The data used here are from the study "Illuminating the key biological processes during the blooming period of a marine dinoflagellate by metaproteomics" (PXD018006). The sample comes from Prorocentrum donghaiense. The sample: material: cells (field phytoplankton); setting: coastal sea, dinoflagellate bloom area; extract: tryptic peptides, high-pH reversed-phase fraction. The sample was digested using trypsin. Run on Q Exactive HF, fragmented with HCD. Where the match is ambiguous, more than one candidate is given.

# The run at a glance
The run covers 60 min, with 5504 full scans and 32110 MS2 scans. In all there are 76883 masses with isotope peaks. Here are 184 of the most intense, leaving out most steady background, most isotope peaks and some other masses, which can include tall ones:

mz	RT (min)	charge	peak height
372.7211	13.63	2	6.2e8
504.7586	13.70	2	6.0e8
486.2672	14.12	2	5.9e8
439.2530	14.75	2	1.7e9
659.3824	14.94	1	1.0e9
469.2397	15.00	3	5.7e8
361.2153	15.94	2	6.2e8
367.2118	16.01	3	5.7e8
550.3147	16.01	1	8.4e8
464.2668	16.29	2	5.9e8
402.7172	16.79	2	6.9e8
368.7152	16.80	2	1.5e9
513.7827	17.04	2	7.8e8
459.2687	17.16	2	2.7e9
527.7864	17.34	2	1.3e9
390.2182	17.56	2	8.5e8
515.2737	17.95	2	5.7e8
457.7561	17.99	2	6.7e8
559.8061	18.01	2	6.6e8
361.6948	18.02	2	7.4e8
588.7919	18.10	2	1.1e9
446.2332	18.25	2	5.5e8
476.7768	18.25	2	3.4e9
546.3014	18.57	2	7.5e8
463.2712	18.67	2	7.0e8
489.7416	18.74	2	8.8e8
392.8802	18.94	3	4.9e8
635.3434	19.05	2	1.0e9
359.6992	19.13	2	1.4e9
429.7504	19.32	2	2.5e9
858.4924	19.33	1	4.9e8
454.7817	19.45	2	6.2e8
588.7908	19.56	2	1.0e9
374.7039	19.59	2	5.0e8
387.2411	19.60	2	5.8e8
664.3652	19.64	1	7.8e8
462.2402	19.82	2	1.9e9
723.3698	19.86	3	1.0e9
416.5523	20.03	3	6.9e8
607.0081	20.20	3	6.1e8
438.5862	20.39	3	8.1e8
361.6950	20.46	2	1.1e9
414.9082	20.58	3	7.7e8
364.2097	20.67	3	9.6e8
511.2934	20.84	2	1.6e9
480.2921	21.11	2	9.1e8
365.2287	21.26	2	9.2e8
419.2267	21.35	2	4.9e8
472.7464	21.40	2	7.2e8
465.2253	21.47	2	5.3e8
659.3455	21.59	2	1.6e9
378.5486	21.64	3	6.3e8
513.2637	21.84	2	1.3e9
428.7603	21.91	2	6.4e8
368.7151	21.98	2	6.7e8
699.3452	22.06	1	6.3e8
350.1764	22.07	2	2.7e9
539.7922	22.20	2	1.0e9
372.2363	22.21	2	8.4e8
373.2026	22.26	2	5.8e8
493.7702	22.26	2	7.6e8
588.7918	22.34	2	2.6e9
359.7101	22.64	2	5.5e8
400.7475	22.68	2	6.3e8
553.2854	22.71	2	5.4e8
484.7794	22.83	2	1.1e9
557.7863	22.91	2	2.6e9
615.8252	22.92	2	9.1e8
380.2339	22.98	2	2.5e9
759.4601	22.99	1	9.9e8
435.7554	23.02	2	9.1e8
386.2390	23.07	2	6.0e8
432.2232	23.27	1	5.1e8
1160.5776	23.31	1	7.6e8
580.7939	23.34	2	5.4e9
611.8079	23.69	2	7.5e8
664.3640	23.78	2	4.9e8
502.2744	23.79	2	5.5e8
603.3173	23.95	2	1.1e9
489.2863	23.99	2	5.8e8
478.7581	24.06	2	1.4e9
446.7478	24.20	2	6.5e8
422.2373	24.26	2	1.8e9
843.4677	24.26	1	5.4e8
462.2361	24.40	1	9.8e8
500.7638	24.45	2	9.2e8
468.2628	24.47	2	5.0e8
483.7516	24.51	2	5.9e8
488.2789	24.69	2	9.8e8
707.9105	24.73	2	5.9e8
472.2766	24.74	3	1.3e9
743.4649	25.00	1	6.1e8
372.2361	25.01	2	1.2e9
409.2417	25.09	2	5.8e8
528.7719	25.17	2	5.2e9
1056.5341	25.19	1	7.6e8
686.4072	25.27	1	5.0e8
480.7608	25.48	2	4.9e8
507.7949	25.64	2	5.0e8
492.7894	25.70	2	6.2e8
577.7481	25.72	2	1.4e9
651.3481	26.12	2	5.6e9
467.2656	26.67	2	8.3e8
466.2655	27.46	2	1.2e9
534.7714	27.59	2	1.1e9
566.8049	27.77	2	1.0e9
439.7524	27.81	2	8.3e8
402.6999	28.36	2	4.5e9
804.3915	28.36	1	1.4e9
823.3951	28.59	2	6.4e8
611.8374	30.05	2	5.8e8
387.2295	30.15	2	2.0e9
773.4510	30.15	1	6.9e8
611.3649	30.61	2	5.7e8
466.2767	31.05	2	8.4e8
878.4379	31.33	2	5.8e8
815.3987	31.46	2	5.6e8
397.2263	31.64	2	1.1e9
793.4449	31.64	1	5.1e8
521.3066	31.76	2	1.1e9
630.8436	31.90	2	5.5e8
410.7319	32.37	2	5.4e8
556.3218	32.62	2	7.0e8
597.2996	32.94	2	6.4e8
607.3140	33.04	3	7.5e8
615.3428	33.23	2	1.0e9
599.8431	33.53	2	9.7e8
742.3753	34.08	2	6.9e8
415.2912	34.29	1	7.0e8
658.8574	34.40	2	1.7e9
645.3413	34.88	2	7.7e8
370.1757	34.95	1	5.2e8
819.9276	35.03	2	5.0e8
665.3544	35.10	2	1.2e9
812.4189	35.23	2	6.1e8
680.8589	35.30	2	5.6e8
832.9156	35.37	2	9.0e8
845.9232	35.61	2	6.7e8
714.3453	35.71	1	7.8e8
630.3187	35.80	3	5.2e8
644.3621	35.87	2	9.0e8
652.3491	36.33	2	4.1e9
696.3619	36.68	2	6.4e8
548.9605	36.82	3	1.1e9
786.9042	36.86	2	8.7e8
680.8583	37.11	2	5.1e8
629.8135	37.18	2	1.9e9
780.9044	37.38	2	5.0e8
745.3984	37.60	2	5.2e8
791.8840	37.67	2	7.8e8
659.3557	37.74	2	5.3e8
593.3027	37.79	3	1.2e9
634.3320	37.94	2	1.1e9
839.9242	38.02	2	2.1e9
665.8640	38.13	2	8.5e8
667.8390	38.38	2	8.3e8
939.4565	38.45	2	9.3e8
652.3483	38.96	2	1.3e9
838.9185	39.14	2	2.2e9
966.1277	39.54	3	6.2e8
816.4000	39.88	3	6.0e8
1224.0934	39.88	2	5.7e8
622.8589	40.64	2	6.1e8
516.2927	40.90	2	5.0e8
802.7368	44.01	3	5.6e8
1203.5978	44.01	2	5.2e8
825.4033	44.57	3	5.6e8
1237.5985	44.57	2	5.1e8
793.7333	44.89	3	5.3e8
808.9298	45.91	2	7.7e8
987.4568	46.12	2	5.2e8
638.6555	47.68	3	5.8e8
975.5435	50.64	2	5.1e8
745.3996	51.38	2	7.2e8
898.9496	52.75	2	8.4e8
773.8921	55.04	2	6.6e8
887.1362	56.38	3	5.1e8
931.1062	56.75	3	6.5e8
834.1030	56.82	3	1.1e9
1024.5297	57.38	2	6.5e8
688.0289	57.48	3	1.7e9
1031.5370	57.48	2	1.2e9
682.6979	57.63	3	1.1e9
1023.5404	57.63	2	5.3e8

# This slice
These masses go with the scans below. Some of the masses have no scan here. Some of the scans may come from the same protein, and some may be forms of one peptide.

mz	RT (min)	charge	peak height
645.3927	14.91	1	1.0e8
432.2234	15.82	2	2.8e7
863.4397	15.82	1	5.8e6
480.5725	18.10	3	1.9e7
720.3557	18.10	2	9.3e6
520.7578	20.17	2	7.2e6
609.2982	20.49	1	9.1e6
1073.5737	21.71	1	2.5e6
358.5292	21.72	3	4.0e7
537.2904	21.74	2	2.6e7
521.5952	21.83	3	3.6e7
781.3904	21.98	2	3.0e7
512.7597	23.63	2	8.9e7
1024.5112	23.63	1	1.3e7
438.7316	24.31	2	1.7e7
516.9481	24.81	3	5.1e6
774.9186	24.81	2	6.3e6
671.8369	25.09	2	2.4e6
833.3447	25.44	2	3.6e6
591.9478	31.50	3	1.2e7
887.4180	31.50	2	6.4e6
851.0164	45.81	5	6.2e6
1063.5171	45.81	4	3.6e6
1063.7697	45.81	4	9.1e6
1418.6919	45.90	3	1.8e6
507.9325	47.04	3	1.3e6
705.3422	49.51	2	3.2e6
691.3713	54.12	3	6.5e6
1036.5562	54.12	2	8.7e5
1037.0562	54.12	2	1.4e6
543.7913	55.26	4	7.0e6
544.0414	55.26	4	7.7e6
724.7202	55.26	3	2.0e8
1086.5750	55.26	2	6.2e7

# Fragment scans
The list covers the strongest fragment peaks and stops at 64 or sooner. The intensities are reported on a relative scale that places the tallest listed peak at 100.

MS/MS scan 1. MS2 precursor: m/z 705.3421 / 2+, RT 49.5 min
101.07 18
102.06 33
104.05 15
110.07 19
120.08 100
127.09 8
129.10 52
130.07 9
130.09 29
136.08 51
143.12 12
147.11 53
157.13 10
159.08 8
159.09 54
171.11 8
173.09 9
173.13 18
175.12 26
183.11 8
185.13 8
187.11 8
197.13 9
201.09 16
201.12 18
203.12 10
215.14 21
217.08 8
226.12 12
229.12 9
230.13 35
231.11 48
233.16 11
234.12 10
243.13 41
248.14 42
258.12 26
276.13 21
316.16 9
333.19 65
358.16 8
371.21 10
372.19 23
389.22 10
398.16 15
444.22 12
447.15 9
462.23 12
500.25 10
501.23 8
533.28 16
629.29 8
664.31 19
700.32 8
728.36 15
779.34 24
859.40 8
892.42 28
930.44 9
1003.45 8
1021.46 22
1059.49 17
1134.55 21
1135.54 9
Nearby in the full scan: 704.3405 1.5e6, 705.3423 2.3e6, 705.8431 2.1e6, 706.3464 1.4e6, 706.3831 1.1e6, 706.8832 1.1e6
Proposed sequence: QFLELDMAEWK (99%)
Protein: JmjC domain-containing protein (PCOR1329_LOCUS48668, A0ABN9UHV8, Prorocentrum cordatum)
Peak labels: y1 at 147.11; y2 at 333.19; y3 at 462.23; y4 at 533.28; y5 at 664.31; y6 at 779.34; y7 at 892.42; y8 at 1021.46; y9 at 1134.55; b2 at 276.13; b3 at 389.22; y1-H2O at 129.10; y1-NH3 at 130.09; y2-NH3 at 316.16; y3-H2O at 444.22; y8-H2O at 1003.45; b2-H2O at 258.12; b3-H2O at 371.21; b3-NH3 at 372.19; b4-H2O at 500.25; b4-NH3 at 501.23; b6-H2O at 728.36; b7-H2O at 859.40; b8-H2O at 930.44; b9-H2O at 1059.49; a1 at 101.07; a2 at 248.14; internal-AE-CO at 173.09; internal-AE at 201.09; internal-LD-CO at 201.12; internal-LE-CO at 215.14; internal-LD at 229.12; internal-LE at 243.13; internal-ELD at 358.16; internal-DMAE at 447.15; immonium E at 102.06; immonium M at 104.05; immonium F at 120.08; immonium W at 159.09

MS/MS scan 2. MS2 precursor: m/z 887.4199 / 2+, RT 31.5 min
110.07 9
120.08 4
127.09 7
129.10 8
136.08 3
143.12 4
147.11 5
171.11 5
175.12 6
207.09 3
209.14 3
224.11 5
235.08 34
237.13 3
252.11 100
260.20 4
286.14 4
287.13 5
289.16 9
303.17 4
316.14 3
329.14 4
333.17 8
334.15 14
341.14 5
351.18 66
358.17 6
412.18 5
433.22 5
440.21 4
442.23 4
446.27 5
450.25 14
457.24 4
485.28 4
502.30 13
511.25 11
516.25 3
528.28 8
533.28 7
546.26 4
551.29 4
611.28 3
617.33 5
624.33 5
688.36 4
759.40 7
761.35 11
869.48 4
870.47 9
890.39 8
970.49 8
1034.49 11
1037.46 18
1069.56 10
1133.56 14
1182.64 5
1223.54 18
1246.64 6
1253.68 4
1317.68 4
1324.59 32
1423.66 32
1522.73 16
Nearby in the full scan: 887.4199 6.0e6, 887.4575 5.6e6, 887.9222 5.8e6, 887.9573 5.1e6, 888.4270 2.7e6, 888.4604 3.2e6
Proposed sequence: NHVVTWFESQGAENR (99%)
Protein: TauD/TfdA-like domain-containing protein (PCOR1329_LOCUS13097, A0ABN9QQ24, Prorocentrum cordatum)
Peak labels: y1 at 175.12; y2 at 289.16; y5 at 546.26; y7 at 761.35; y8 at 890.39; y9 at 1037.46; y10 at 1223.54; y11 at 1324.59; y12 at 1423.66; y13 at 1522.73; b2 at 252.11; b3 at 351.18; b4 at 450.25; b5 at 551.29; b2-NH3 at 235.08; b3-H2O at 333.17; b3-NH3 at 334.15; b4-NH3 at 433.22; b5-H2O at 533.28; a2 at 224.11; internal-HV-CO at 209.14; internal-HV at 237.13; immonium H at 110.07; immonium F at 120.08

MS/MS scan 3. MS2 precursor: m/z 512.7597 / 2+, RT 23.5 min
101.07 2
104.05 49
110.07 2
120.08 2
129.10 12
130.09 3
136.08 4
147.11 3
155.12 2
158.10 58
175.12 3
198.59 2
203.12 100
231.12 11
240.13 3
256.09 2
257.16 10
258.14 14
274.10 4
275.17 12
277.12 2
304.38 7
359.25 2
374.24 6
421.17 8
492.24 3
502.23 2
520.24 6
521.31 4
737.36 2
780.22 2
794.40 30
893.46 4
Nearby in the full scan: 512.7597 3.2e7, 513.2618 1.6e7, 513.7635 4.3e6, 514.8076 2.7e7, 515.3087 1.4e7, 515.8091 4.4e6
Proposed sequence: MVGSEFVQK (99%)
Protein: AAA+ ATPase domain-containing protein (PCOR1329_LOCUS32824, A0ABN9SV23, Prorocentrum cordatum)
Peak labels: y1 at 147.11; y2 at 275.17; y3 at 374.24; y4 at 521.31; y7 at 794.40; y8 at 893.46; b2 at 231.12; y1-H2O at 129.10; y1-NH3 at 130.09; y2-H2O at 257.16; y2-NH3 at 258.14; a2 at 203.12; internal-GSE-H2O at 256.09; internal-GSE at 274.10; internal-EF at 277.12; internal-GSEF at 421.17; immonium Q at 101.07; immonium M at 104.05; immonium F at 120.08

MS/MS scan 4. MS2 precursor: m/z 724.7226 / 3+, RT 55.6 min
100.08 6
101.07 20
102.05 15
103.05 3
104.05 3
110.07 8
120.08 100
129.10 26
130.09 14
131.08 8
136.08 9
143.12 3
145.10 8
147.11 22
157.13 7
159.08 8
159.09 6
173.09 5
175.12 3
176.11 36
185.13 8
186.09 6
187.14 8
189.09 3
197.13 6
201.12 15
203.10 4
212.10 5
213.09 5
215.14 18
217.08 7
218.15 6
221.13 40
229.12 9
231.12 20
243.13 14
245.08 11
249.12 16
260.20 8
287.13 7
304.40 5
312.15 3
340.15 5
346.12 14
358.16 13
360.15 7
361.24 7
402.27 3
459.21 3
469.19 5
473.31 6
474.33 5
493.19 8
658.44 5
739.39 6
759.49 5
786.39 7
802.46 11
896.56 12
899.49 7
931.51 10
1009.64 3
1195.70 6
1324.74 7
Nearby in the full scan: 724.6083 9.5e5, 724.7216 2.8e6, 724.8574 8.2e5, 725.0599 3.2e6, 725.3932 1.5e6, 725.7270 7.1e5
Proposed sequence: FTEDIELEDAIHTAILTLK (99%)
Protein: Proteasome alpha-type subunits domain-containing protein (PCOR1329_LOCUS17979, A0ABN9R682, Prorocentrum cordatum)
Peak labels: y1 at 147.11; y2 at 260.20; y3 at 361.24; y4 at 474.33; y6 at 658.44; y7 at 759.49; y8 at 896.56; y9 at 1009.64; y11 at 1195.70; y12 at 1324.74; b2 at 249.12; b4 at 493.19; y1-H2O at 129.10; y1-NH3 at 130.09; b2-H2O at 231.12; b3-H2O at 360.15; a2 at 221.13; internal-TA-CO at 145.10; internal-AI-CO at 157.13; internal-TA at 173.09; internal-AI at 185.13; internal-LT-CO at 187.14; internal-LT-H2O at 197.13; internal-DI-CO at 201.12; internal-LT at 215.14; internal-ED-CO at 217.08; internal-DI at 229.12; internal-IE at 243.13; internal-ED at 245.08; internal-EDI-H2O at 340.15; internal-TED at 346.12; internal-EDI at 358.16; internal-TEDI at 459.21; immonium E at 102.05; immonium H at 110.07; immonium F at 120.08

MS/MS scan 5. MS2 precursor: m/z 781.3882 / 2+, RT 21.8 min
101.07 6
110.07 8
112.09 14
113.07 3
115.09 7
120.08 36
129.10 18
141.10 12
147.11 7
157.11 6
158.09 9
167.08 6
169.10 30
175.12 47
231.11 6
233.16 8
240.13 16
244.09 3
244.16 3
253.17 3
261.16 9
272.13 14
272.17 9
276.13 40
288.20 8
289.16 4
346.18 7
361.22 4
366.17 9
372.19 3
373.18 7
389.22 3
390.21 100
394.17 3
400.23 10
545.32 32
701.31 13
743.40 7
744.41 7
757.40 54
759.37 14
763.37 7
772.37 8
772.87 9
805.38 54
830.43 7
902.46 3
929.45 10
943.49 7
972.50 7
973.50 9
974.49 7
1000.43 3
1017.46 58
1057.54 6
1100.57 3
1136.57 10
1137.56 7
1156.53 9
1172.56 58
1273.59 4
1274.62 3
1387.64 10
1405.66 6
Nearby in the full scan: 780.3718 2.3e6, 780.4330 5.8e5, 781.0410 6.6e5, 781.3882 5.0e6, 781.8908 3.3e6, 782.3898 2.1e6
Proposed sequence: GAFLRPDSVNDTNR (99%)
Protein: N-acetyl-gamma-glutamyl-phosphate reductase dimerisation domain-containing protein (PCOR1329_LOCUS21426, A0ABN9RNN5, Prorocentrum cordatum)
Peak labels: y1 at 175.12; y2 at 289.16; y3 at 390.21; y7 at 805.38; y9 at 1017.46; b3 at 276.13; b4 at 389.22; b5 at 545.32; b7 at 757.40; b9 at 943.49; b10 at 1057.54; b11 at 1172.56; y1-H2O at 157.11; y1-NH3 at 158.09; y2-NH3 at 272.13; y3-NH3 at 373.18; y6-NH3 at 701.31; y9-NH3 at 1000.43; y10-NH3 at 1156.53; a2 at 101.07; a4 at 361.22; p-NH3++ at 772.87; internal-FL-CO at 233.16; internal-FL at 261.16; immonium R-NH3 at 112.09; immonium F at 120.08

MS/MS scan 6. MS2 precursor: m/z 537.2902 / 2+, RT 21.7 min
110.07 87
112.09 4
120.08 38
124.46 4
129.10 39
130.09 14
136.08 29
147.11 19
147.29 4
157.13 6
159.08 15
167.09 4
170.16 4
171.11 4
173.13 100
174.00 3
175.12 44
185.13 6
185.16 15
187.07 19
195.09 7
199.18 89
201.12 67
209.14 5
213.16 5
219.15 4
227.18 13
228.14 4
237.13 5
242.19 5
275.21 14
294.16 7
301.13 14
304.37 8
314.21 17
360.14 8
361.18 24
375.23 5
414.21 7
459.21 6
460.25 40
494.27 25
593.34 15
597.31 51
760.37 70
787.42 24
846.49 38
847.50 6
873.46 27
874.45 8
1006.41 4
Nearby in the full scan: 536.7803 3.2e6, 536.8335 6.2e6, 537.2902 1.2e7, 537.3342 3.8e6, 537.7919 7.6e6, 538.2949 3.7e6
Proposed sequence: SLIYHVGER (99%)
Protein: Bestrophin homolog (PCOR1329_LOCUS55553, A0ABN9V816, Prorocentrum cordatum)
Peak labels: y1 at 175.12; y3 at 361.18; y4 at 460.25; y5 at 597.31; y6 at 760.37; y7 at 873.46; b2 at 201.12; b3 at 314.21; a2 at 173.13; internal-GE-CO at 159.08; internal-GE at 187.07; internal-LI-CO at 199.18; internal-HV-CO at 209.14; internal-LI at 227.18; internal-HV at 237.13; internal-HVG at 294.16; internal-YH at 301.13; internal-IYH at 414.21; immonium H at 110.07; immonium R-NH3 at 112.09; immonium Y at 136.08

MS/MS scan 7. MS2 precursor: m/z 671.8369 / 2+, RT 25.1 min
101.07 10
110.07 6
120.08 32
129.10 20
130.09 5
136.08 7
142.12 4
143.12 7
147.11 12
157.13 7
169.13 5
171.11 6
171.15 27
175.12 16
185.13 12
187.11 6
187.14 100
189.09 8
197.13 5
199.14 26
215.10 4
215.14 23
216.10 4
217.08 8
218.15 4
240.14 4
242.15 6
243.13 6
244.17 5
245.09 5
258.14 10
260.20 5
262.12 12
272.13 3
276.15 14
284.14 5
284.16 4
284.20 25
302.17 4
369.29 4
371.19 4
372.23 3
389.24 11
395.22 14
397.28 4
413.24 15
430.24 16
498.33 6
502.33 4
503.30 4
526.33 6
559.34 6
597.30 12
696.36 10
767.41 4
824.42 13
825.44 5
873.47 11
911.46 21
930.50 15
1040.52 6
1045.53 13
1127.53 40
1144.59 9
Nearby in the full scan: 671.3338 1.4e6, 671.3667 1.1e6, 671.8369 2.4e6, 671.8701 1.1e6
Proposed sequence: TISESGAVSTFSR isolated at M+1 (99%)
Protein: Peptidase M16 C-terminal domain-containing protein (PCOR1329_LOCUS49299, A0ABN9UKN8, Prorocentrum cordatum)
Peak labels: y1 at 175.12; y5 at 597.30; y6 at 696.36; y7 at 767.41; y8 at 824.42; y9 at 911.46; y11 at 1127.53; b2 at 215.14; b3 at 302.17; b2-H2O at 197.13; a2 at 187.14; internal-SGA at 216.10; internal-AVS-H2O at 240.14; internal-AVS at 258.14; immonium F at 120.08

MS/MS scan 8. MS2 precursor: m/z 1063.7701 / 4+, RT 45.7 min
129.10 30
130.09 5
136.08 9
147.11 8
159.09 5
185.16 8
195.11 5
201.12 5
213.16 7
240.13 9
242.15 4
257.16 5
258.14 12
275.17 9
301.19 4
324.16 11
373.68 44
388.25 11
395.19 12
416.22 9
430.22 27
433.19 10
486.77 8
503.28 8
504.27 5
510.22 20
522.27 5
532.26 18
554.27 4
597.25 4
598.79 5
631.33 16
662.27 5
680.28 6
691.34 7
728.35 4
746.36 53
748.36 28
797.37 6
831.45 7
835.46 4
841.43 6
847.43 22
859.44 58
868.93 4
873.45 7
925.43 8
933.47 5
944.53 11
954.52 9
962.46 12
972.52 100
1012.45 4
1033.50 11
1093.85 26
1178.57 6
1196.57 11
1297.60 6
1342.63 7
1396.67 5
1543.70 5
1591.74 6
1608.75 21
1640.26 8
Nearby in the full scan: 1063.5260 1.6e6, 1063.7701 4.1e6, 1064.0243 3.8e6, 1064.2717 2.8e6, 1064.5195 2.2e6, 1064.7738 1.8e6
Proposed sequence: HSHAVVDILPPEADSTVQSLAMSEKPDVTYADVGGMDIQK isolated at M+1 (98%)
Protein: AAA+ ATPase domain-containing protein (PCOR1329_LOCUS32824, A0ABN9SV23, Prorocentrum cordatum)
Peak labels: y1 at 147.11; y2 at 275.17; y3 at 388.25; y4 at 503.28; y6 at 691.34; y7 at 748.36; y8 at 847.43; y9 at 962.46; y10 at 1033.50; y11++ at 598.79; y12 at 1297.60; y13 at 1396.67; y15 at 1608.75; y16++ at 868.93; y30++ at 1591.74; y31++ at 1640.26; y31+++ at 1093.85; b4 at 433.19; b5 at 532.26; b6 at 631.33; b7 at 746.36; b7++ at 373.68; b8 at 859.44; b8++ at 430.22; b9 at 972.52; b9++ at 486.77; y1-H2O at 129.10; y1-NH3 at 130.09; y2-H2O at 257.16; y2-NH3 at 258.14; b7-H2O at 728.35; b8-H2O at 841.43; b9-H2O at 954.52; a5 at 504.27; a8 at 831.45; a9 at 944.53; internal-PP at 195.11; internal-TV at 201.12; internal-IQ at 242.15; internal-PPEA at 395.19; internal-PPEAD at 510.22; internal-PPEADS at 597.25; immonium Y at 136.08

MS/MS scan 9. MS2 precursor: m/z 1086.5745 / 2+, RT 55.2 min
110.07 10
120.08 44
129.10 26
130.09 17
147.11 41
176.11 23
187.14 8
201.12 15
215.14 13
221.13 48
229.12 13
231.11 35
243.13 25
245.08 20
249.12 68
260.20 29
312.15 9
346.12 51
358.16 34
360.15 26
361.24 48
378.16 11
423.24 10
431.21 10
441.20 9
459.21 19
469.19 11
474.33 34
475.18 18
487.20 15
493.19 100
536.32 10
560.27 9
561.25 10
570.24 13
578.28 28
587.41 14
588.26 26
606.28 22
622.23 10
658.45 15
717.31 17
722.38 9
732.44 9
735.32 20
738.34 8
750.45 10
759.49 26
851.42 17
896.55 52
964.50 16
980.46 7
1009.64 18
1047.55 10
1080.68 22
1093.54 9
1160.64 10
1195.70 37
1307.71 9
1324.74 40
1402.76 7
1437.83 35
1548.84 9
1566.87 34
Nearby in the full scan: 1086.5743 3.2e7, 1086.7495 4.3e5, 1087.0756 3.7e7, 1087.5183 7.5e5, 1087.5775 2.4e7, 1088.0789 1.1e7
Same neutral mass as scan 4, in a different charge state and at about the same time. The peaks in common include scan 4's y3, y4, y6, y7, y8, y9, y11 and y12.
Proposed sequence: FTEDIELEDAIHTAILTLK (99%)
Protein: Proteasome alpha-type subunits domain-containing protein (PCOR1329_LOCUS17979, A0ABN9R682, Prorocentrum cordatum)
Peak labels: y1 at 147.11; y2 at 260.20; y3 at 361.24; y4 at 474.33; y5 at 587.41; y6 at 658.45; y7 at 759.49; y8 at 896.55; y9 at 1009.64; y10 at 1080.68; y11 at 1195.70; y12 at 1324.74; y13 at 1437.83; y14 at 1566.87; b2 at 249.12; b3 at 378.16; b4 at 493.19; b5 at 606.28; b6 at 735.32; y1-H2O at 129.10; y1-NH3 at 130.09; y12-NH3 at 1307.71; y14-H2O at 1548.84; b2-H2O at 231.11; b3-H2O at 360.15; b4-H2O at 475.18; b5-H2O at 588.26; b6-H2O at 717.31; a2 at 221.13; a5 at 578.28; internal-LT-CO at 187.14; internal-DI-CO at 201.12; internal-LT at 215.14; internal-DI at 229.12; internal-IE at 243.13; internal-ED at 245.08; internal-TED at 346.12; internal-EDI at 358.16; internal-TEDI at 459.21; internal-EDIE at 487.20; immonium H at 110.07; immonium F at 120.08

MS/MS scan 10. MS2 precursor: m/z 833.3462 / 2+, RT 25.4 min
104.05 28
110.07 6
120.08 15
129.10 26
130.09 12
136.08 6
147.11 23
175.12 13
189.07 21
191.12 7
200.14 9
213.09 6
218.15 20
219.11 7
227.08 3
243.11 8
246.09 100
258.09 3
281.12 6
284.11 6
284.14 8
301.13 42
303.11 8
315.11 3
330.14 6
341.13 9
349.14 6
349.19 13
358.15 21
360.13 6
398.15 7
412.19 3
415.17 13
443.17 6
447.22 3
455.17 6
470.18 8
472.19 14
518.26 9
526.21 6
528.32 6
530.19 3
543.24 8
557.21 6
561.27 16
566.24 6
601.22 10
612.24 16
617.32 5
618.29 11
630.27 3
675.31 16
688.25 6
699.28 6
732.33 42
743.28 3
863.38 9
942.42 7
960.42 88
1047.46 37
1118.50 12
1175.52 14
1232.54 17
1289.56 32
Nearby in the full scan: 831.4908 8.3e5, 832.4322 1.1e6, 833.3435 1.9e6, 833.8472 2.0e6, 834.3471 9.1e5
Proposed sequence: MGGMGGGASPMGGGPDMAK (99%)
Protein: Kinesin motor domain-containing protein (PCOR1329_LOCUS74162, A0ABN9X7I5, Prorocentrum cordatum)
Peak labels: y1 at 147.11; y2 at 218.15; y3 at 349.19; y5 at 561.27; y6 at 618.29; y7 at 675.31; y8 at 732.33; y9 at 863.38; y10 at 960.42; y11 at 1047.46; y12 at 1118.50; y13 at 1175.52; y14 at 1232.54; y15 at 1289.56; b2 at 189.07; b3 at 246.09; y1-H2O at 129.10; y1-NH3 at 130.09; y2-H2O at 200.14; y10-H2O at 942.42; b7-H2O at 530.19; b8-H2O at 601.22; b9-H2O at 688.25; internal-PD at 213.09; internal-GGGA at 243.11; internal-GGMG at 303.11; immonium M at 104.05

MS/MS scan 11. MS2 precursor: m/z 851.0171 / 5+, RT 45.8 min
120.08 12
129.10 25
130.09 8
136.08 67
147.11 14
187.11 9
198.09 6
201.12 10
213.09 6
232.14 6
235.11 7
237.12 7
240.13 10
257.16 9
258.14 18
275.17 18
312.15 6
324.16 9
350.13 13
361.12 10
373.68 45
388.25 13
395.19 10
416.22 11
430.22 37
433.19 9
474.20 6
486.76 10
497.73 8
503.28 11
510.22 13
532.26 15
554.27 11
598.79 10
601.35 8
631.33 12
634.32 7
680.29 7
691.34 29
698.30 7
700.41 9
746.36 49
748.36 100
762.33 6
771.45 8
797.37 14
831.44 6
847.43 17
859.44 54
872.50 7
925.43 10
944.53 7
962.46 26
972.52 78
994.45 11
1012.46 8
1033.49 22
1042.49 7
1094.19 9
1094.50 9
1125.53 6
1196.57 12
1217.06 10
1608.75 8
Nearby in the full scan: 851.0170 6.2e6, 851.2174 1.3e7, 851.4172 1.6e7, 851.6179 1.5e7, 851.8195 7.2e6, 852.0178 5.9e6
Proposed sequence: HSHAVVDILPPEADSTVQSLAMSEKPDVTYADVGGMDIQK (90%)
Protein: AAA+ ATPase domain-containing protein (PCOR1329_LOCUS32824, A0ABN9SV23, Prorocentrum cordatum)
Peak labels: y1 at 147.11; y2 at 275.17; y3 at 388.25; y4 at 503.28; y5 at 634.32; y6 at 691.34; y7 at 748.36; y8 at 847.43; y9 at 962.46; y10 at 1033.49; y15 at 1608.75; y19++ at 1042.49; b4 at 433.19; b5 at 532.26; b6 at 631.33; b7 at 746.36; b7++ at 373.68; b8 at 859.44; b8++ at 430.22; b9 at 972.52; b9++ at 486.76; y1-H2O at 129.10; y1-NH3 at 130.09; y2-H2O at 257.16; y2-NH3 at 258.14; a8 at 831.44; a9 at 944.53; internal-TV at 201.12; internal-PD at 213.09; internal-YA at 235.11; internal-PDV at 312.15; internal-YAD at 350.13; internal-GGMD at 361.12; internal-PPEA at 395.19; internal-PPEAD at 510.22; immonium Y at 136.08

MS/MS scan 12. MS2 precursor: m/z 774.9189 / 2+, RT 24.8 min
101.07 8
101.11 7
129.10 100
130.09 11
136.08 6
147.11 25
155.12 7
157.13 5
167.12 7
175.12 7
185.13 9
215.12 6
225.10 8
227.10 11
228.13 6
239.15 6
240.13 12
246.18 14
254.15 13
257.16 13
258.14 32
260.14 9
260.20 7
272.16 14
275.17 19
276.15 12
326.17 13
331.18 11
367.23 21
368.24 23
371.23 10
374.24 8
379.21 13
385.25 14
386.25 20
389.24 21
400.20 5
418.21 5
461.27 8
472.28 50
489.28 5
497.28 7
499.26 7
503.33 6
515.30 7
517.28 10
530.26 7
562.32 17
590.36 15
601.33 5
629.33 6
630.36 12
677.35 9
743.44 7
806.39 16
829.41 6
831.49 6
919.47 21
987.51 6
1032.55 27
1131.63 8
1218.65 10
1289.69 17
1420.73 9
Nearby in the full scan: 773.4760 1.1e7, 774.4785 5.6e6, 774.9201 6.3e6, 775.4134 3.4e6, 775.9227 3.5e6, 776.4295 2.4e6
Proposed sequence: KMASVLIEDTSVQK (99%)
Protein: Proteasome alpha-type subunits domain-containing protein (PCOR1329_LOCUS17979, A0ABN9R682, Prorocentrum cordatum)
Peak labels: y1 at 147.11; y2 at 275.17; y3 at 374.24; y4 at 461.27; y5 at 562.32; y6 at 677.35; y7 at 806.39; y8 at 919.47; y9 at 1032.55; y10 at 1131.63; y11 at 1218.65; y12 at 1289.69; y13 at 1420.73; b2 at 260.14; b3 at 331.18; b4 at 418.21; b5 at 517.28; b6 at 630.36; b7 at 743.44; b9 at 987.51; y1-H2O at 129.10; y1-NH3 at 130.09; y2-H2O at 257.16; y2-NH3 at 258.14; b4-H2O at 400.20; a1 at 101.11; a5 at 489.28; internal-ASVL at 371.23; immonium Q at 101.07

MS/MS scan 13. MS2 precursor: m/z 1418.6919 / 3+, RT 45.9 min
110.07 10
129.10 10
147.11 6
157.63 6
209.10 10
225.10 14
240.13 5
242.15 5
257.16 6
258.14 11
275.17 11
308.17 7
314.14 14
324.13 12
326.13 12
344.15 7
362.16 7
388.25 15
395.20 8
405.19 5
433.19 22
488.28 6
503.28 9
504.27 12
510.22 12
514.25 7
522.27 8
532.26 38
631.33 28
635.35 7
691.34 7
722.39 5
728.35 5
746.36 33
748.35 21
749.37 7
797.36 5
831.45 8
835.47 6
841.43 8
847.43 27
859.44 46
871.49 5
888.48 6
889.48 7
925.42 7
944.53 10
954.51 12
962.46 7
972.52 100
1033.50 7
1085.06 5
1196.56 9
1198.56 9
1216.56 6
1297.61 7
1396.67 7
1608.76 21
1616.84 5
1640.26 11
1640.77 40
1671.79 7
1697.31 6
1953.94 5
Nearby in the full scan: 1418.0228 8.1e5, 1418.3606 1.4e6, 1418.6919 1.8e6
Proposed sequence: HSHAVVDILPPEADSTVQ(+0.98)SLAMSEKPDVTYADVGGMDIQK isolated at M+2 (70%) / HSHAVVDILPPEADSTVQSLAMSEKPDVTYADVGGMDIQK isolated at M+3 (20%)
Protein: AAA+ ATPase domain-containing protein (PCOR1329_LOCUS32824, A0ABN9SV23, Prorocentrum cordatum)
Peak labels (best match): y1 at 147.11; y2 at 275.17; y3 at 388.25; y4 at 503.28; y6 at 691.34; y8 at 847.43; y9 at 962.46; y10 at 1033.50; y11 at 1196.56; y12 at 1297.61; y13 at 1396.67; y15 at 1608.76; y31++ at 1640.77; y32++ at 1697.31; b2 at 225.10; b3 at 362.16; b4 at 433.19; b5 at 532.26; b6 at 631.33; b7 at 746.36; b8 at 859.44; b9 at 972.52; y1-H2O at 129.10; y2-H2O at 257.16; y2-NH3 at 258.14; b3-H2O at 344.15; b5-H2O at 514.25; b7-H2O at 728.35; b8-H2O at 841.43; b9-H2O at 954.51; a5 at 504.27; a8 at 831.45; a9 at 944.53; internal-HA at 209.10; internal-IQ at 242.15; internal-HAV at 308.17; internal-PPEAD at 510.22; immonium H at 110.07

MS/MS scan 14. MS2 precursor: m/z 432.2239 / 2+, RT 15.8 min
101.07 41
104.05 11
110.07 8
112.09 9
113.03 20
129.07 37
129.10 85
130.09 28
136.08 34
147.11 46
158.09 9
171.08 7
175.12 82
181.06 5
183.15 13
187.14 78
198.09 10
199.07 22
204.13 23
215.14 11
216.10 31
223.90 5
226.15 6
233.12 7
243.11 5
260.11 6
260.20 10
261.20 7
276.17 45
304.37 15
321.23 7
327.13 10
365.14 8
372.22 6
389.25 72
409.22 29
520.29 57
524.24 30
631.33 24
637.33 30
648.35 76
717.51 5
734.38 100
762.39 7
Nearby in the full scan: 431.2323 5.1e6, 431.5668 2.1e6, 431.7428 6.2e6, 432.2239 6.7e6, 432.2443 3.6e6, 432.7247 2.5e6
Proposed sequence: TNQMLTR (95%)
Protein: Kinesin motor domain-containing protein (PCOR1329_LOCUS74162, A0ABN9X7I5, Prorocentrum cordatum)
Peak labels: y1 at 175.12; y2 at 276.17; y3 at 389.25; y4 at 520.29; y5 at 648.35; y6 at 762.39; b2 at 216.10; y1-NH3 at 158.09; y3-NH3 at 372.22; y5-NH3 at 631.33; b2-H2O at 198.09; b2-NH3 at 199.07; b3-NH3 at 327.13; immonium Q at 101.07; immonium M at 104.05; immonium R-NH3 at 112.09

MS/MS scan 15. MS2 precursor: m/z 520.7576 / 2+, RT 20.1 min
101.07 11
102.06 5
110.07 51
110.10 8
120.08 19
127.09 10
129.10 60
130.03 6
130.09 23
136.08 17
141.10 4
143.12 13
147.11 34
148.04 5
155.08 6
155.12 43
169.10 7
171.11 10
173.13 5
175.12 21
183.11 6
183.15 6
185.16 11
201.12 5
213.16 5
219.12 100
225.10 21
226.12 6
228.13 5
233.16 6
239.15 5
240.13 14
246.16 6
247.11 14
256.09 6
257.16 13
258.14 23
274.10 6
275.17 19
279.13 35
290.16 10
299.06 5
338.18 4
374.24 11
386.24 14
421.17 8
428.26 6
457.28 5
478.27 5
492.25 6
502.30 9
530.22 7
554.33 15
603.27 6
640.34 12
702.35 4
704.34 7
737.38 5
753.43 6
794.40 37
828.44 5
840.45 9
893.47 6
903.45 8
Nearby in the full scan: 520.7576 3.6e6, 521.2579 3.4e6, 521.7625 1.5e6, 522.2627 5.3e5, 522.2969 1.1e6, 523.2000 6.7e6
Relative to scan 3, the neutral mass is about 16.00 Da heavier. Recurring here: scan 3's y1, y2, y3, y7 and y8. Shifted by that mass: scan 3's b2 to 247.11.
Proposed sequence: M(+15.99)VGSEFVQK (99%)
Protein: AAA+ ATPase domain-containing protein (PCOR1329_LOCUS32824, A0ABN9SV23, Prorocentrum cordatum)
Peak labels: y1 at 147.11; y2 at 275.17; y3 at 374.24; y6 at 737.38; y7 at 794.40; y8 at 893.47; b2 at 247.11; y1-H2O at 129.10; y1-NH3 at 130.09; y2-H2O at 257.16; y2-NH3 at 258.14; b2-CH4SO at 183.11; b3-CH4SO at 240.13; b7-CH4SO at 702.35; a2 at 219.12; internal-GSEF at 421.17; immonium Q at 101.07; immonium E at 102.06; immonium F at 120.08

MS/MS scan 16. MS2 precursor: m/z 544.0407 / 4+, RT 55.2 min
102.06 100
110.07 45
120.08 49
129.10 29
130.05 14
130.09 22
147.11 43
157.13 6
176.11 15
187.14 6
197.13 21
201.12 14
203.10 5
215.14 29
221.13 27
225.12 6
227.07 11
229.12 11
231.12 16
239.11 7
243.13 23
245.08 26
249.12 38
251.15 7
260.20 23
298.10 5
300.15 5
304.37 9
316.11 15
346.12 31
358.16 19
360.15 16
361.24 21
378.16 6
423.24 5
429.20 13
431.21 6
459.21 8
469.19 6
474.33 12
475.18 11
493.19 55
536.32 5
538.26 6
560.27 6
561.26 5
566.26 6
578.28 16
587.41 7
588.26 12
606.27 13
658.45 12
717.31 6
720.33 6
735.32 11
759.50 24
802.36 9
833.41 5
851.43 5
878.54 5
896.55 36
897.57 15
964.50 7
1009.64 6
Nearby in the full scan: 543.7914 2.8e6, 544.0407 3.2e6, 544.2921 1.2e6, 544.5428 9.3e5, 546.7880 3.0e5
Proposed sequence: FTEDIELEDAIHTAILTLK isolated at M+1 (99%)
Protein: Proteasome alpha-type subunits domain-containing protein (PCOR1329_LOCUS17979, A0ABN9R682, Prorocentrum cordatum)
Peak labels: y1 at 147.11; y2 at 260.20; y3 at 361.24; y4 at 474.33; y5 at 587.41; y6 at 658.45; y7 at 759.50; y8 at 896.55; y9 at 1009.64; b2 at 249.12; b3 at 378.16; b4 at 493.19; b5 at 606.27; b6 at 735.32; y1-H2O at 129.10; y1-NH3 at 130.09; y8-H2O at 878.54; b3-H2O at 360.15; b4-H2O at 475.18; b5-H2O at 588.26; b6-H2O at 717.31; a2 at 221.13; a5 at 578.28; internal-LT-CO at 187.14; internal-LT-H2O at 197.13; internal-DI-CO at 201.12; internal-LT at 215.14; internal-IE-H2O at 225.12; internal-ED-H2O at 227.07; internal-DI at 229.12; internal-HT at 239.11; internal-IE at 243.13; internal-ED at 245.08; internal-IH at 251.15; internal-EDA-H2O at 298.10; internal-DAI at 300.15; internal-EDA at 316.11; internal-TED at 346.12; internal-EDI at 358.16; internal-AIHT at 423.24; internal-LEDA at 429.20; immonium E at 102.06; immonium H at 110.07; immonium F at 120.08

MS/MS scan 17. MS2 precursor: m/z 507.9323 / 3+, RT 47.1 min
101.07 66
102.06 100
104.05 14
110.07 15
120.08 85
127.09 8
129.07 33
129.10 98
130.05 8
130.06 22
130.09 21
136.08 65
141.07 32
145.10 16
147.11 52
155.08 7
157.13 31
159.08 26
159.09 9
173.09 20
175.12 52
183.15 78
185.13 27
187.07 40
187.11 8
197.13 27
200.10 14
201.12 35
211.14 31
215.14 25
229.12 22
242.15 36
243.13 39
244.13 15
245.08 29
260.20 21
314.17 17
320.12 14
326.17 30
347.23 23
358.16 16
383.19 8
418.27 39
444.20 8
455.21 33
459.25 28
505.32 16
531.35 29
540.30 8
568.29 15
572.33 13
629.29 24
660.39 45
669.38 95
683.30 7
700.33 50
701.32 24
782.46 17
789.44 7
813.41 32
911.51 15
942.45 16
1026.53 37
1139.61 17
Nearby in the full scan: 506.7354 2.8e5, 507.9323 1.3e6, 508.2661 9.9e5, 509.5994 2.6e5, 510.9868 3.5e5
Proposed sequence: no confident match

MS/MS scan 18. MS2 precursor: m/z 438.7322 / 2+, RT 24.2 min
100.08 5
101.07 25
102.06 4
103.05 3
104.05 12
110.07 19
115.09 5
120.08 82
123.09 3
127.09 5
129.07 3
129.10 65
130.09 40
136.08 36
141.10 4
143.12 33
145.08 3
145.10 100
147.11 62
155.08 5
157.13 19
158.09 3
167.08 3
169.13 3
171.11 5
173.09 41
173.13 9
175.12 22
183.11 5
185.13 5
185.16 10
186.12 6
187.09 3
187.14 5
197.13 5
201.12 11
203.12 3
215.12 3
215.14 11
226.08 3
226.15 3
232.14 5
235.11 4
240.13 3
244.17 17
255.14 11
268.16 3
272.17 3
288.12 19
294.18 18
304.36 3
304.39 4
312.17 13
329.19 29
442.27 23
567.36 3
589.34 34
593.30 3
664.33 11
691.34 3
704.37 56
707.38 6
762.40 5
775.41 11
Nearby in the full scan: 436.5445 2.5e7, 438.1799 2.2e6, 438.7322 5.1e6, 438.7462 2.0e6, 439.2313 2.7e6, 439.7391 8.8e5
Proposed sequence: TADFLGPR (99%)
Protein: ATP-grasp domain-containing protein (PCOR1329_LOCUS4441, A0ABN9PN23, Prorocentrum cordatum)
Peak labels: y1 at 175.12; y2 at 272.17; y3 at 329.19; y4 at 442.27; y5 at 589.34; y6 at 704.37; y7 at 775.41; b2 at 173.09; b3 at 288.12; y1-NH3 at 158.09; y2-NH3 at 255.14; y3-NH3 at 312.17; b2-H2O at 155.08; a2 at 145.10; internal-LG-CO at 143.12; internal-LG at 171.11; internal-LGP at 268.16; immonium F at 120.08

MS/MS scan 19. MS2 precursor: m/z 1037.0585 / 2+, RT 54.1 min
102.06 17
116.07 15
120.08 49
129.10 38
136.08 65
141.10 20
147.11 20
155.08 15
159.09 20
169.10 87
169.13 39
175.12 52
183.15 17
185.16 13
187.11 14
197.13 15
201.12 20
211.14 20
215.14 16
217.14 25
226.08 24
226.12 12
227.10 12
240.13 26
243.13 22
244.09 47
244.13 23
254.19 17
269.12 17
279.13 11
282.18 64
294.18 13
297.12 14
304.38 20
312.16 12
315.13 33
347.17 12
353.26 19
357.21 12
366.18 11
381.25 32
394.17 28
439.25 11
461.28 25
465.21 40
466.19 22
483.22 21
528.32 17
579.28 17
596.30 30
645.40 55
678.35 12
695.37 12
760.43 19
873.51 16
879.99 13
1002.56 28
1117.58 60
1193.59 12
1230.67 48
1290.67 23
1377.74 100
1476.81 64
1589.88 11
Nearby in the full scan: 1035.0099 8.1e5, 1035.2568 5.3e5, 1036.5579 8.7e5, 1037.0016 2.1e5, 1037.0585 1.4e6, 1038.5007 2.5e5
Proposed sequence: ENAPAIVFIDEIDAIGTKR isolated at M+1 (99%)
Protein: AAA+ ATPase domain-containing protein (PCOR1329_LOCUS32824, A0ABN9SV23, Prorocentrum cordatum)
Peak labels: y1 at 175.12; y4 at 461.28; y6 at 645.40; y7 at 760.43; y8 at 873.51; y9 at 1002.56; y10 at 1117.58; y11 at 1230.67; y12 at 1377.74; y13 at 1476.81; y14 at 1589.88; b2 at 244.09; b3 at 315.13; b5 at 483.22; b6 at 596.30; b7 at 695.37; b2-H2O at 226.08; b3-H2O at 297.12; b4-H2O at 394.17; b5-H2O at 465.21; b5-NH3 at 466.19; b6-NH3 at 579.28; b7-NH3 at 678.35; a1 at 102.06; internal-AP-CO at 141.10; internal-AP at 169.10; internal-EI-CO at 215.14; internal-APA at 240.13; internal-EI at 243.13; internal-PAI at 282.18; internal-PAIV at 381.25; internal-PAIVF at 528.32; immonium F at 120.08

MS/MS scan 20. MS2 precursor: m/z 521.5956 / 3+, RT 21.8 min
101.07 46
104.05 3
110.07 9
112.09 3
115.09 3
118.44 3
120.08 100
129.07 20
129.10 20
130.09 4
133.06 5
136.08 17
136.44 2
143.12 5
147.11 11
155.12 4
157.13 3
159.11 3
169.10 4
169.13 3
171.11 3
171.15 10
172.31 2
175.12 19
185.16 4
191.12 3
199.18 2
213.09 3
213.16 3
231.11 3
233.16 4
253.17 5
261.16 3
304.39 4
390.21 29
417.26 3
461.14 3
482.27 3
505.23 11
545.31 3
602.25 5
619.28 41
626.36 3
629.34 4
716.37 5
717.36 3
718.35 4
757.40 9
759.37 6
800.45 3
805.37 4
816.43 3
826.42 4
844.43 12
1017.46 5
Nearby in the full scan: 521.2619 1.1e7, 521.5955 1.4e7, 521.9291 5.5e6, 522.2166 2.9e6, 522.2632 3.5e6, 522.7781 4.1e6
Proposed sequence: GAFLRPDSVNDTNR isolated at M+1 (99%)
Protein: N-acetyl-gamma-glutamyl-phosphate reductase dimerisation domain-containing protein (PCOR1329_LOCUS21426, A0ABN9RNN5, Prorocentrum cordatum)
Peak labels: y1 at 175.12; y3 at 390.21; y4 at 505.23; y5 at 619.28; y6 at 718.35; y7 at 805.37; y9 at 1017.46; y12++ at 717.36; b2 at 129.07; b5 at 545.31; b7 at 757.40; b8 at 844.43; y5-NH3 at 602.25; b8-H2O at 826.42; a2 at 101.07; a8 at 816.43; internal-PD at 213.09; internal-FL-CO at 233.16; internal-FL at 261.16; internal-FLR at 417.26; internal-LRPD at 482.27; immonium R-NH3 at 112.09; immonium F at 120.08

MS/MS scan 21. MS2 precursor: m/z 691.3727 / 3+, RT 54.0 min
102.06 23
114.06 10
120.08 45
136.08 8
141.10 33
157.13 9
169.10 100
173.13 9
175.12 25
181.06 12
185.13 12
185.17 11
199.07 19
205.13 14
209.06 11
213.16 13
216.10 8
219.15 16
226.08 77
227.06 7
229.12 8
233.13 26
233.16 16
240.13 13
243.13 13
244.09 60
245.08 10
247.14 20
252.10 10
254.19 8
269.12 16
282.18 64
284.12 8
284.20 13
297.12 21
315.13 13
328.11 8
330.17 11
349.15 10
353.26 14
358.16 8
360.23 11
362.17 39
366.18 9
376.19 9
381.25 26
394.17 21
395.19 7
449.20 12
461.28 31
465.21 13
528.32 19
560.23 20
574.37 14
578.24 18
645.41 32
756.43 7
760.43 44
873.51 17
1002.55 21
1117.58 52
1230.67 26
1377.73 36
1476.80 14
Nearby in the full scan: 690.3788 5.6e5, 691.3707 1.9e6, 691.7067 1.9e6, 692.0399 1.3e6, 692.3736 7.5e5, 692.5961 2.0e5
Proposed sequence: ENAPAIVFIDEIDAIGTKR (99%)
Protein: AAA+ ATPase domain-containing protein (PCOR1329_LOCUS32824, A0ABN9SV23, Prorocentrum cordatum)
Peak labels: y1 at 175.12; y4 at 461.28; y5 at 574.37; y6 at 645.41; y7 at 760.43; y8 at 873.51; y9 at 1002.55; y10 at 1117.58; y11 at 1230.67; y12 at 1377.73; y13 at 1476.80; b2 at 244.09; b3 at 315.13; b2-H2O at 226.08; b2-NH3 at 227.06; b3-H2O at 297.12; b4-H2O at 394.17; b5-H2O at 465.21; a1 at 102.06; a2 at 216.10; internal-AP-CO at 141.10; internal-AI-CO at 157.13; internal-AP at 169.10; internal-AI at 185.13; internal-IV-CO at 185.17; internal-IV at 213.16; internal-VF-CO at 219.15; internal-ID at 229.12; internal-APA at 240.13; internal-EI at 243.13; internal-DE at 245.08; internal-VF at 247.14; internal-PAI at 282.18; internal-AIV at 284.20; internal-IDE at 358.16; internal-IVF at 360.23; internal-FID at 376.19; internal-PAIV at 381.25; internal-PAIVF at 528.32; immonium F at 120.08

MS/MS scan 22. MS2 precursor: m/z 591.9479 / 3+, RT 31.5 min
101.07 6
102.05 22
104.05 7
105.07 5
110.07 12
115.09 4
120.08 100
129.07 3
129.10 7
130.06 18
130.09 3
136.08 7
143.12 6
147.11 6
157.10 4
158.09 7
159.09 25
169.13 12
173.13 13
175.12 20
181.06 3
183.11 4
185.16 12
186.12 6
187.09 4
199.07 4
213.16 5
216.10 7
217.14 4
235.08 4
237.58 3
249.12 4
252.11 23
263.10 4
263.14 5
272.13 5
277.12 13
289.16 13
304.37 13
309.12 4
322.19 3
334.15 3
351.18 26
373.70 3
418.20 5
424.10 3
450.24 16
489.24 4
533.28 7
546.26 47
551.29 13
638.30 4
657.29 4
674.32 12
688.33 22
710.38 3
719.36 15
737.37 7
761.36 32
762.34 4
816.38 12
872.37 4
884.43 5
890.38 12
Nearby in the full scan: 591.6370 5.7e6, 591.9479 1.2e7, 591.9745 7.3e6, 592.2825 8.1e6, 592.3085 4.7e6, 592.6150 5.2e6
Same neutral mass as scan 2, at another charge and at about the same time. Shared peaks include that scan's b3, b4, b5, y1, y2, y5, y7 and y8.
Proposed sequence: NHVVTWFESQGAENR (99%)
Protein: TauD/TfdA-like domain-containing protein (PCOR1329_LOCUS13097, A0ABN9QQ24, Prorocentrum cordatum)
Peak labels: y1 at 175.12; y2 at 289.16; y3 at 418.20; y4 at 489.24; y5 at 546.26; y6 at 674.32; y7 at 761.36; y8 at 890.38; b2 at 252.11; b3 at 351.18; b4 at 450.24; b5 at 551.29; b6 at 737.37; b7 at 884.43; y1-NH3 at 158.09; y2-NH3 at 272.13; y6-NH3 at 657.29; b2-NH3 at 235.08; b3-NH3 at 334.15; b5-H2O at 533.28; b6-H2O at 719.36; internal-GA at 129.07; internal-SQ at 216.10; internal-FE-CO at 249.12; internal-FE at 277.12; immonium Q at 101.07; immonium E at 102.05; immonium H at 110.07; immonium F at 120.08; immonium W at 159.09

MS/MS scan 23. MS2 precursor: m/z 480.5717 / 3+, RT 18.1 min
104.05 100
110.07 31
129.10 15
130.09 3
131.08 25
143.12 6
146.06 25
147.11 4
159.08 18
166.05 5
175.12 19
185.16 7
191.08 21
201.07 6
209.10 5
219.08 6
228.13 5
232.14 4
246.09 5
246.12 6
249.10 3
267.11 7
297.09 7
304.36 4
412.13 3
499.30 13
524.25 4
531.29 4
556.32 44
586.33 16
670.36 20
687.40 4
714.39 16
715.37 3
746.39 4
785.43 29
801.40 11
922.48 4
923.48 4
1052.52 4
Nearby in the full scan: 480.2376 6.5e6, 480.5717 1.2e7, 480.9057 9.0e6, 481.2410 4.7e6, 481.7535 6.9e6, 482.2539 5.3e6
Proposed sequence: MSAVEHAQSPINR (99%)
Protein: TauD/TfdA-like domain-containing protein (PCOR1329_LOCUS13097, A0ABN9QQ24, Prorocentrum cordatum)
Peak labels: y1 at 175.12; y4 at 499.30; y5 at 586.33; y6 at 714.39; y7 at 785.43; y8 at 922.48; b2 at 219.08; b2-H2O at 201.07; a2 at 191.08; internal-SA-CO at 131.08; internal-SA at 159.08; internal-HA at 209.10; internal-IN at 228.13; internal-EH-H2O at 249.10; internal-EH at 267.11; immonium M at 104.05; immonium H at 110.07; y8 13C at 923.48

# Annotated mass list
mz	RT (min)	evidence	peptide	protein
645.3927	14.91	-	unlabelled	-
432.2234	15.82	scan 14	TNQMLTR	Kinesin motor domain-containing protein (A0ABN9X7I5)
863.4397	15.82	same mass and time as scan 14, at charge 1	TNQMLTR	Kinesin motor domain-containing protein (A0ABN9X7I5)
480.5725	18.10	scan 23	MSAVEHAQSPINR	TauD/TfdA-like domain-containing protein (A0ABN9QQ24)
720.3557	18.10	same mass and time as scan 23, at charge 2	MSAVEHAQSPINR	TauD/TfdA-like domain-containing protein (A0ABN9QQ24)
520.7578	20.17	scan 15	M(+15.99)VGSEFVQK	AAA+ ATPase domain-containing protein (A0ABN9SV23)
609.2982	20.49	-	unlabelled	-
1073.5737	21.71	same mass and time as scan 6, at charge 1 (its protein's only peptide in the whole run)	SLIYHVGER	Bestrophin homolog (A0ABN9V816) (rests on one peptide)
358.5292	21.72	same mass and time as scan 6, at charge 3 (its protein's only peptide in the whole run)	SLIYHVGER	Bestrophin homolog (A0ABN9V816) (rests on one peptide)
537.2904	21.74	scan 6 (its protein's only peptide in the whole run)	SLIYHVGER	Bestrophin homolog (A0ABN9V816) (rests on one peptide)
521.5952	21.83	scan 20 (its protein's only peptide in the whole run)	GAFLRPDSVNDTNR isolated at M+1	N-acetyl-gamma-glutamyl-phosphate reductase dimerisation domain-containing protein (A0ABN9RNN5) (rests on one peptide)
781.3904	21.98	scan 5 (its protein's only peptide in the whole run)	GAFLRPDSVNDTNR	N-acetyl-gamma-glutamyl-phosphate reductase dimerisation domain-containing protein (A0ABN9RNN5) (rests on one peptide)
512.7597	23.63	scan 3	MVGSEFVQK	AAA+ ATPase domain-containing protein (A0ABN9SV23)
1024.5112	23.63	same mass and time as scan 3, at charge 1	MVGSEFVQK	AAA+ ATPase domain-containing protein (A0ABN9SV23)
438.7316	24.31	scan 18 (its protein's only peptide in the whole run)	TADFLGPR	ATP-grasp domain-containing protein (A0ABN9PN23) (rests on one peptide)
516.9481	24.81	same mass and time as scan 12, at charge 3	KMASVLIEDTSVQK	Proteasome alpha-type subunits domain-containing protein (A0ABN9R682)
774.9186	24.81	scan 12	KMASVLIEDTSVQK	Proteasome alpha-type subunits domain-containing protein (A0ABN9R682)
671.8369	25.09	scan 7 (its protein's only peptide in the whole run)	TISESGAVSTFSR isolated at M+1	Peptidase M16 C-terminal domain-containing protein (A0ABN9UKN8) (rests on one peptide)
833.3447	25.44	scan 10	MGGMGGGASPMGGGPDMAK	Kinesin motor domain-containing protein (A0ABN9X7I5)
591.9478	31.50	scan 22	NHVVTWFESQGAENR	TauD/TfdA-like domain-containing protein (A0ABN9QQ24)
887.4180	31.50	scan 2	NHVVTWFESQGAENR	TauD/TfdA-like domain-containing protein (A0ABN9QQ24)
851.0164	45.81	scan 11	HSHAVVDILPPEADSTVQSLAMSEKPDVTYADVGGMDIQK	AAA+ ATPase domain-containing protein (A0ABN9SV23)
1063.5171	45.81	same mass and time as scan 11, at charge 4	HSHAVVDILPPEADSTVQSLAMSEKPDVTYADVGGMDIQK	AAA+ ATPase domain-containing protein (A0ABN9SV23)
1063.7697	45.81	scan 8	HSHAVVDILPPEADSTVQSLAMSEKPDVTYADVGGMDIQK isolated at M+1	AAA+ ATPase domain-containing protein (A0ABN9SV23)
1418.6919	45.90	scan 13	HSHAVVDILPPEADSTVQ(+0.98)SLAMSEKPDVTYADVGGMDIQK isolated at M+2 (uncertain)	AAA+ ATPase domain-containing protein (A0ABN9SV23)
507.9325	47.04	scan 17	unlabelled	-
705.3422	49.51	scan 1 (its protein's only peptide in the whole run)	QFLELDMAEWK	JmjC domain-containing protein (A0ABN9UHV8) (rests on one peptide)
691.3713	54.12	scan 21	ENAPAIVFIDEIDAIGTKR	AAA+ ATPase domain-containing protein (A0ABN9SV23)
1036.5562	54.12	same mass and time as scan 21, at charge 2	ENAPAIVFIDEIDAIGTKR	AAA+ ATPase domain-containing protein (A0ABN9SV23)
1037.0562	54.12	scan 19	ENAPAIVFIDEIDAIGTKR isolated at M+1	AAA+ ATPase domain-containing protein (A0ABN9SV23)
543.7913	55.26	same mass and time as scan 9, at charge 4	FTEDIELEDAIHTAILTLK	Proteasome alpha-type subunits domain-containing protein (A0ABN9R682)
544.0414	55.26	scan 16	FTEDIELEDAIHTAILTLK isolated at M+1	Proteasome alpha-type subunits domain-containing protein (A0ABN9R682)
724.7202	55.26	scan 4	FTEDIELEDAIHTAILTLK	Proteasome alpha-type subunits domain-containing protein (A0ABN9R682)
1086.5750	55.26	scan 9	FTEDIELEDAIHTAILTLK	Proteasome alpha-type subunits domain-containing protein (A0ABN9R682)

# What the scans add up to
- Scans 2, 22 and 23: 2 peptides of TauD/TfdA-like domain-containing protein (PCOR1329_LOCUS13097, A0ABN9QQ24, Prorocentrum cordatum). These scans cover residues 293-305 and 395-409 of its 440 residues.
- Scans 3, 8, 11, 13, 15, 19 and 21: 3 peptides of AAA+ ATPase domain-containing protein (PCOR1329_LOCUS32824, A0ABN9SV23, Prorocentrum cordatum). These scans cover residues 113-152, 208-216 and 234-252 of its 969 residues.
- Scans 4, 9, 12 and 16: 2 peptides of Proteasome alpha-type subunits domain-containing protein (PCOR1329_LOCUS17979, A0ABN9R682, Prorocentrum cordatum). These scans cover residues 115-128 and 242-260 of its 299 residues.
- Scans 10 and 14: 2 peptides of Kinesin motor domain-containing protein (PCOR1329_LOCUS74162, A0ABN9X7I5, Prorocentrum cordatum). These scans cover residues 83-89 and 241-259 of its 835 residues.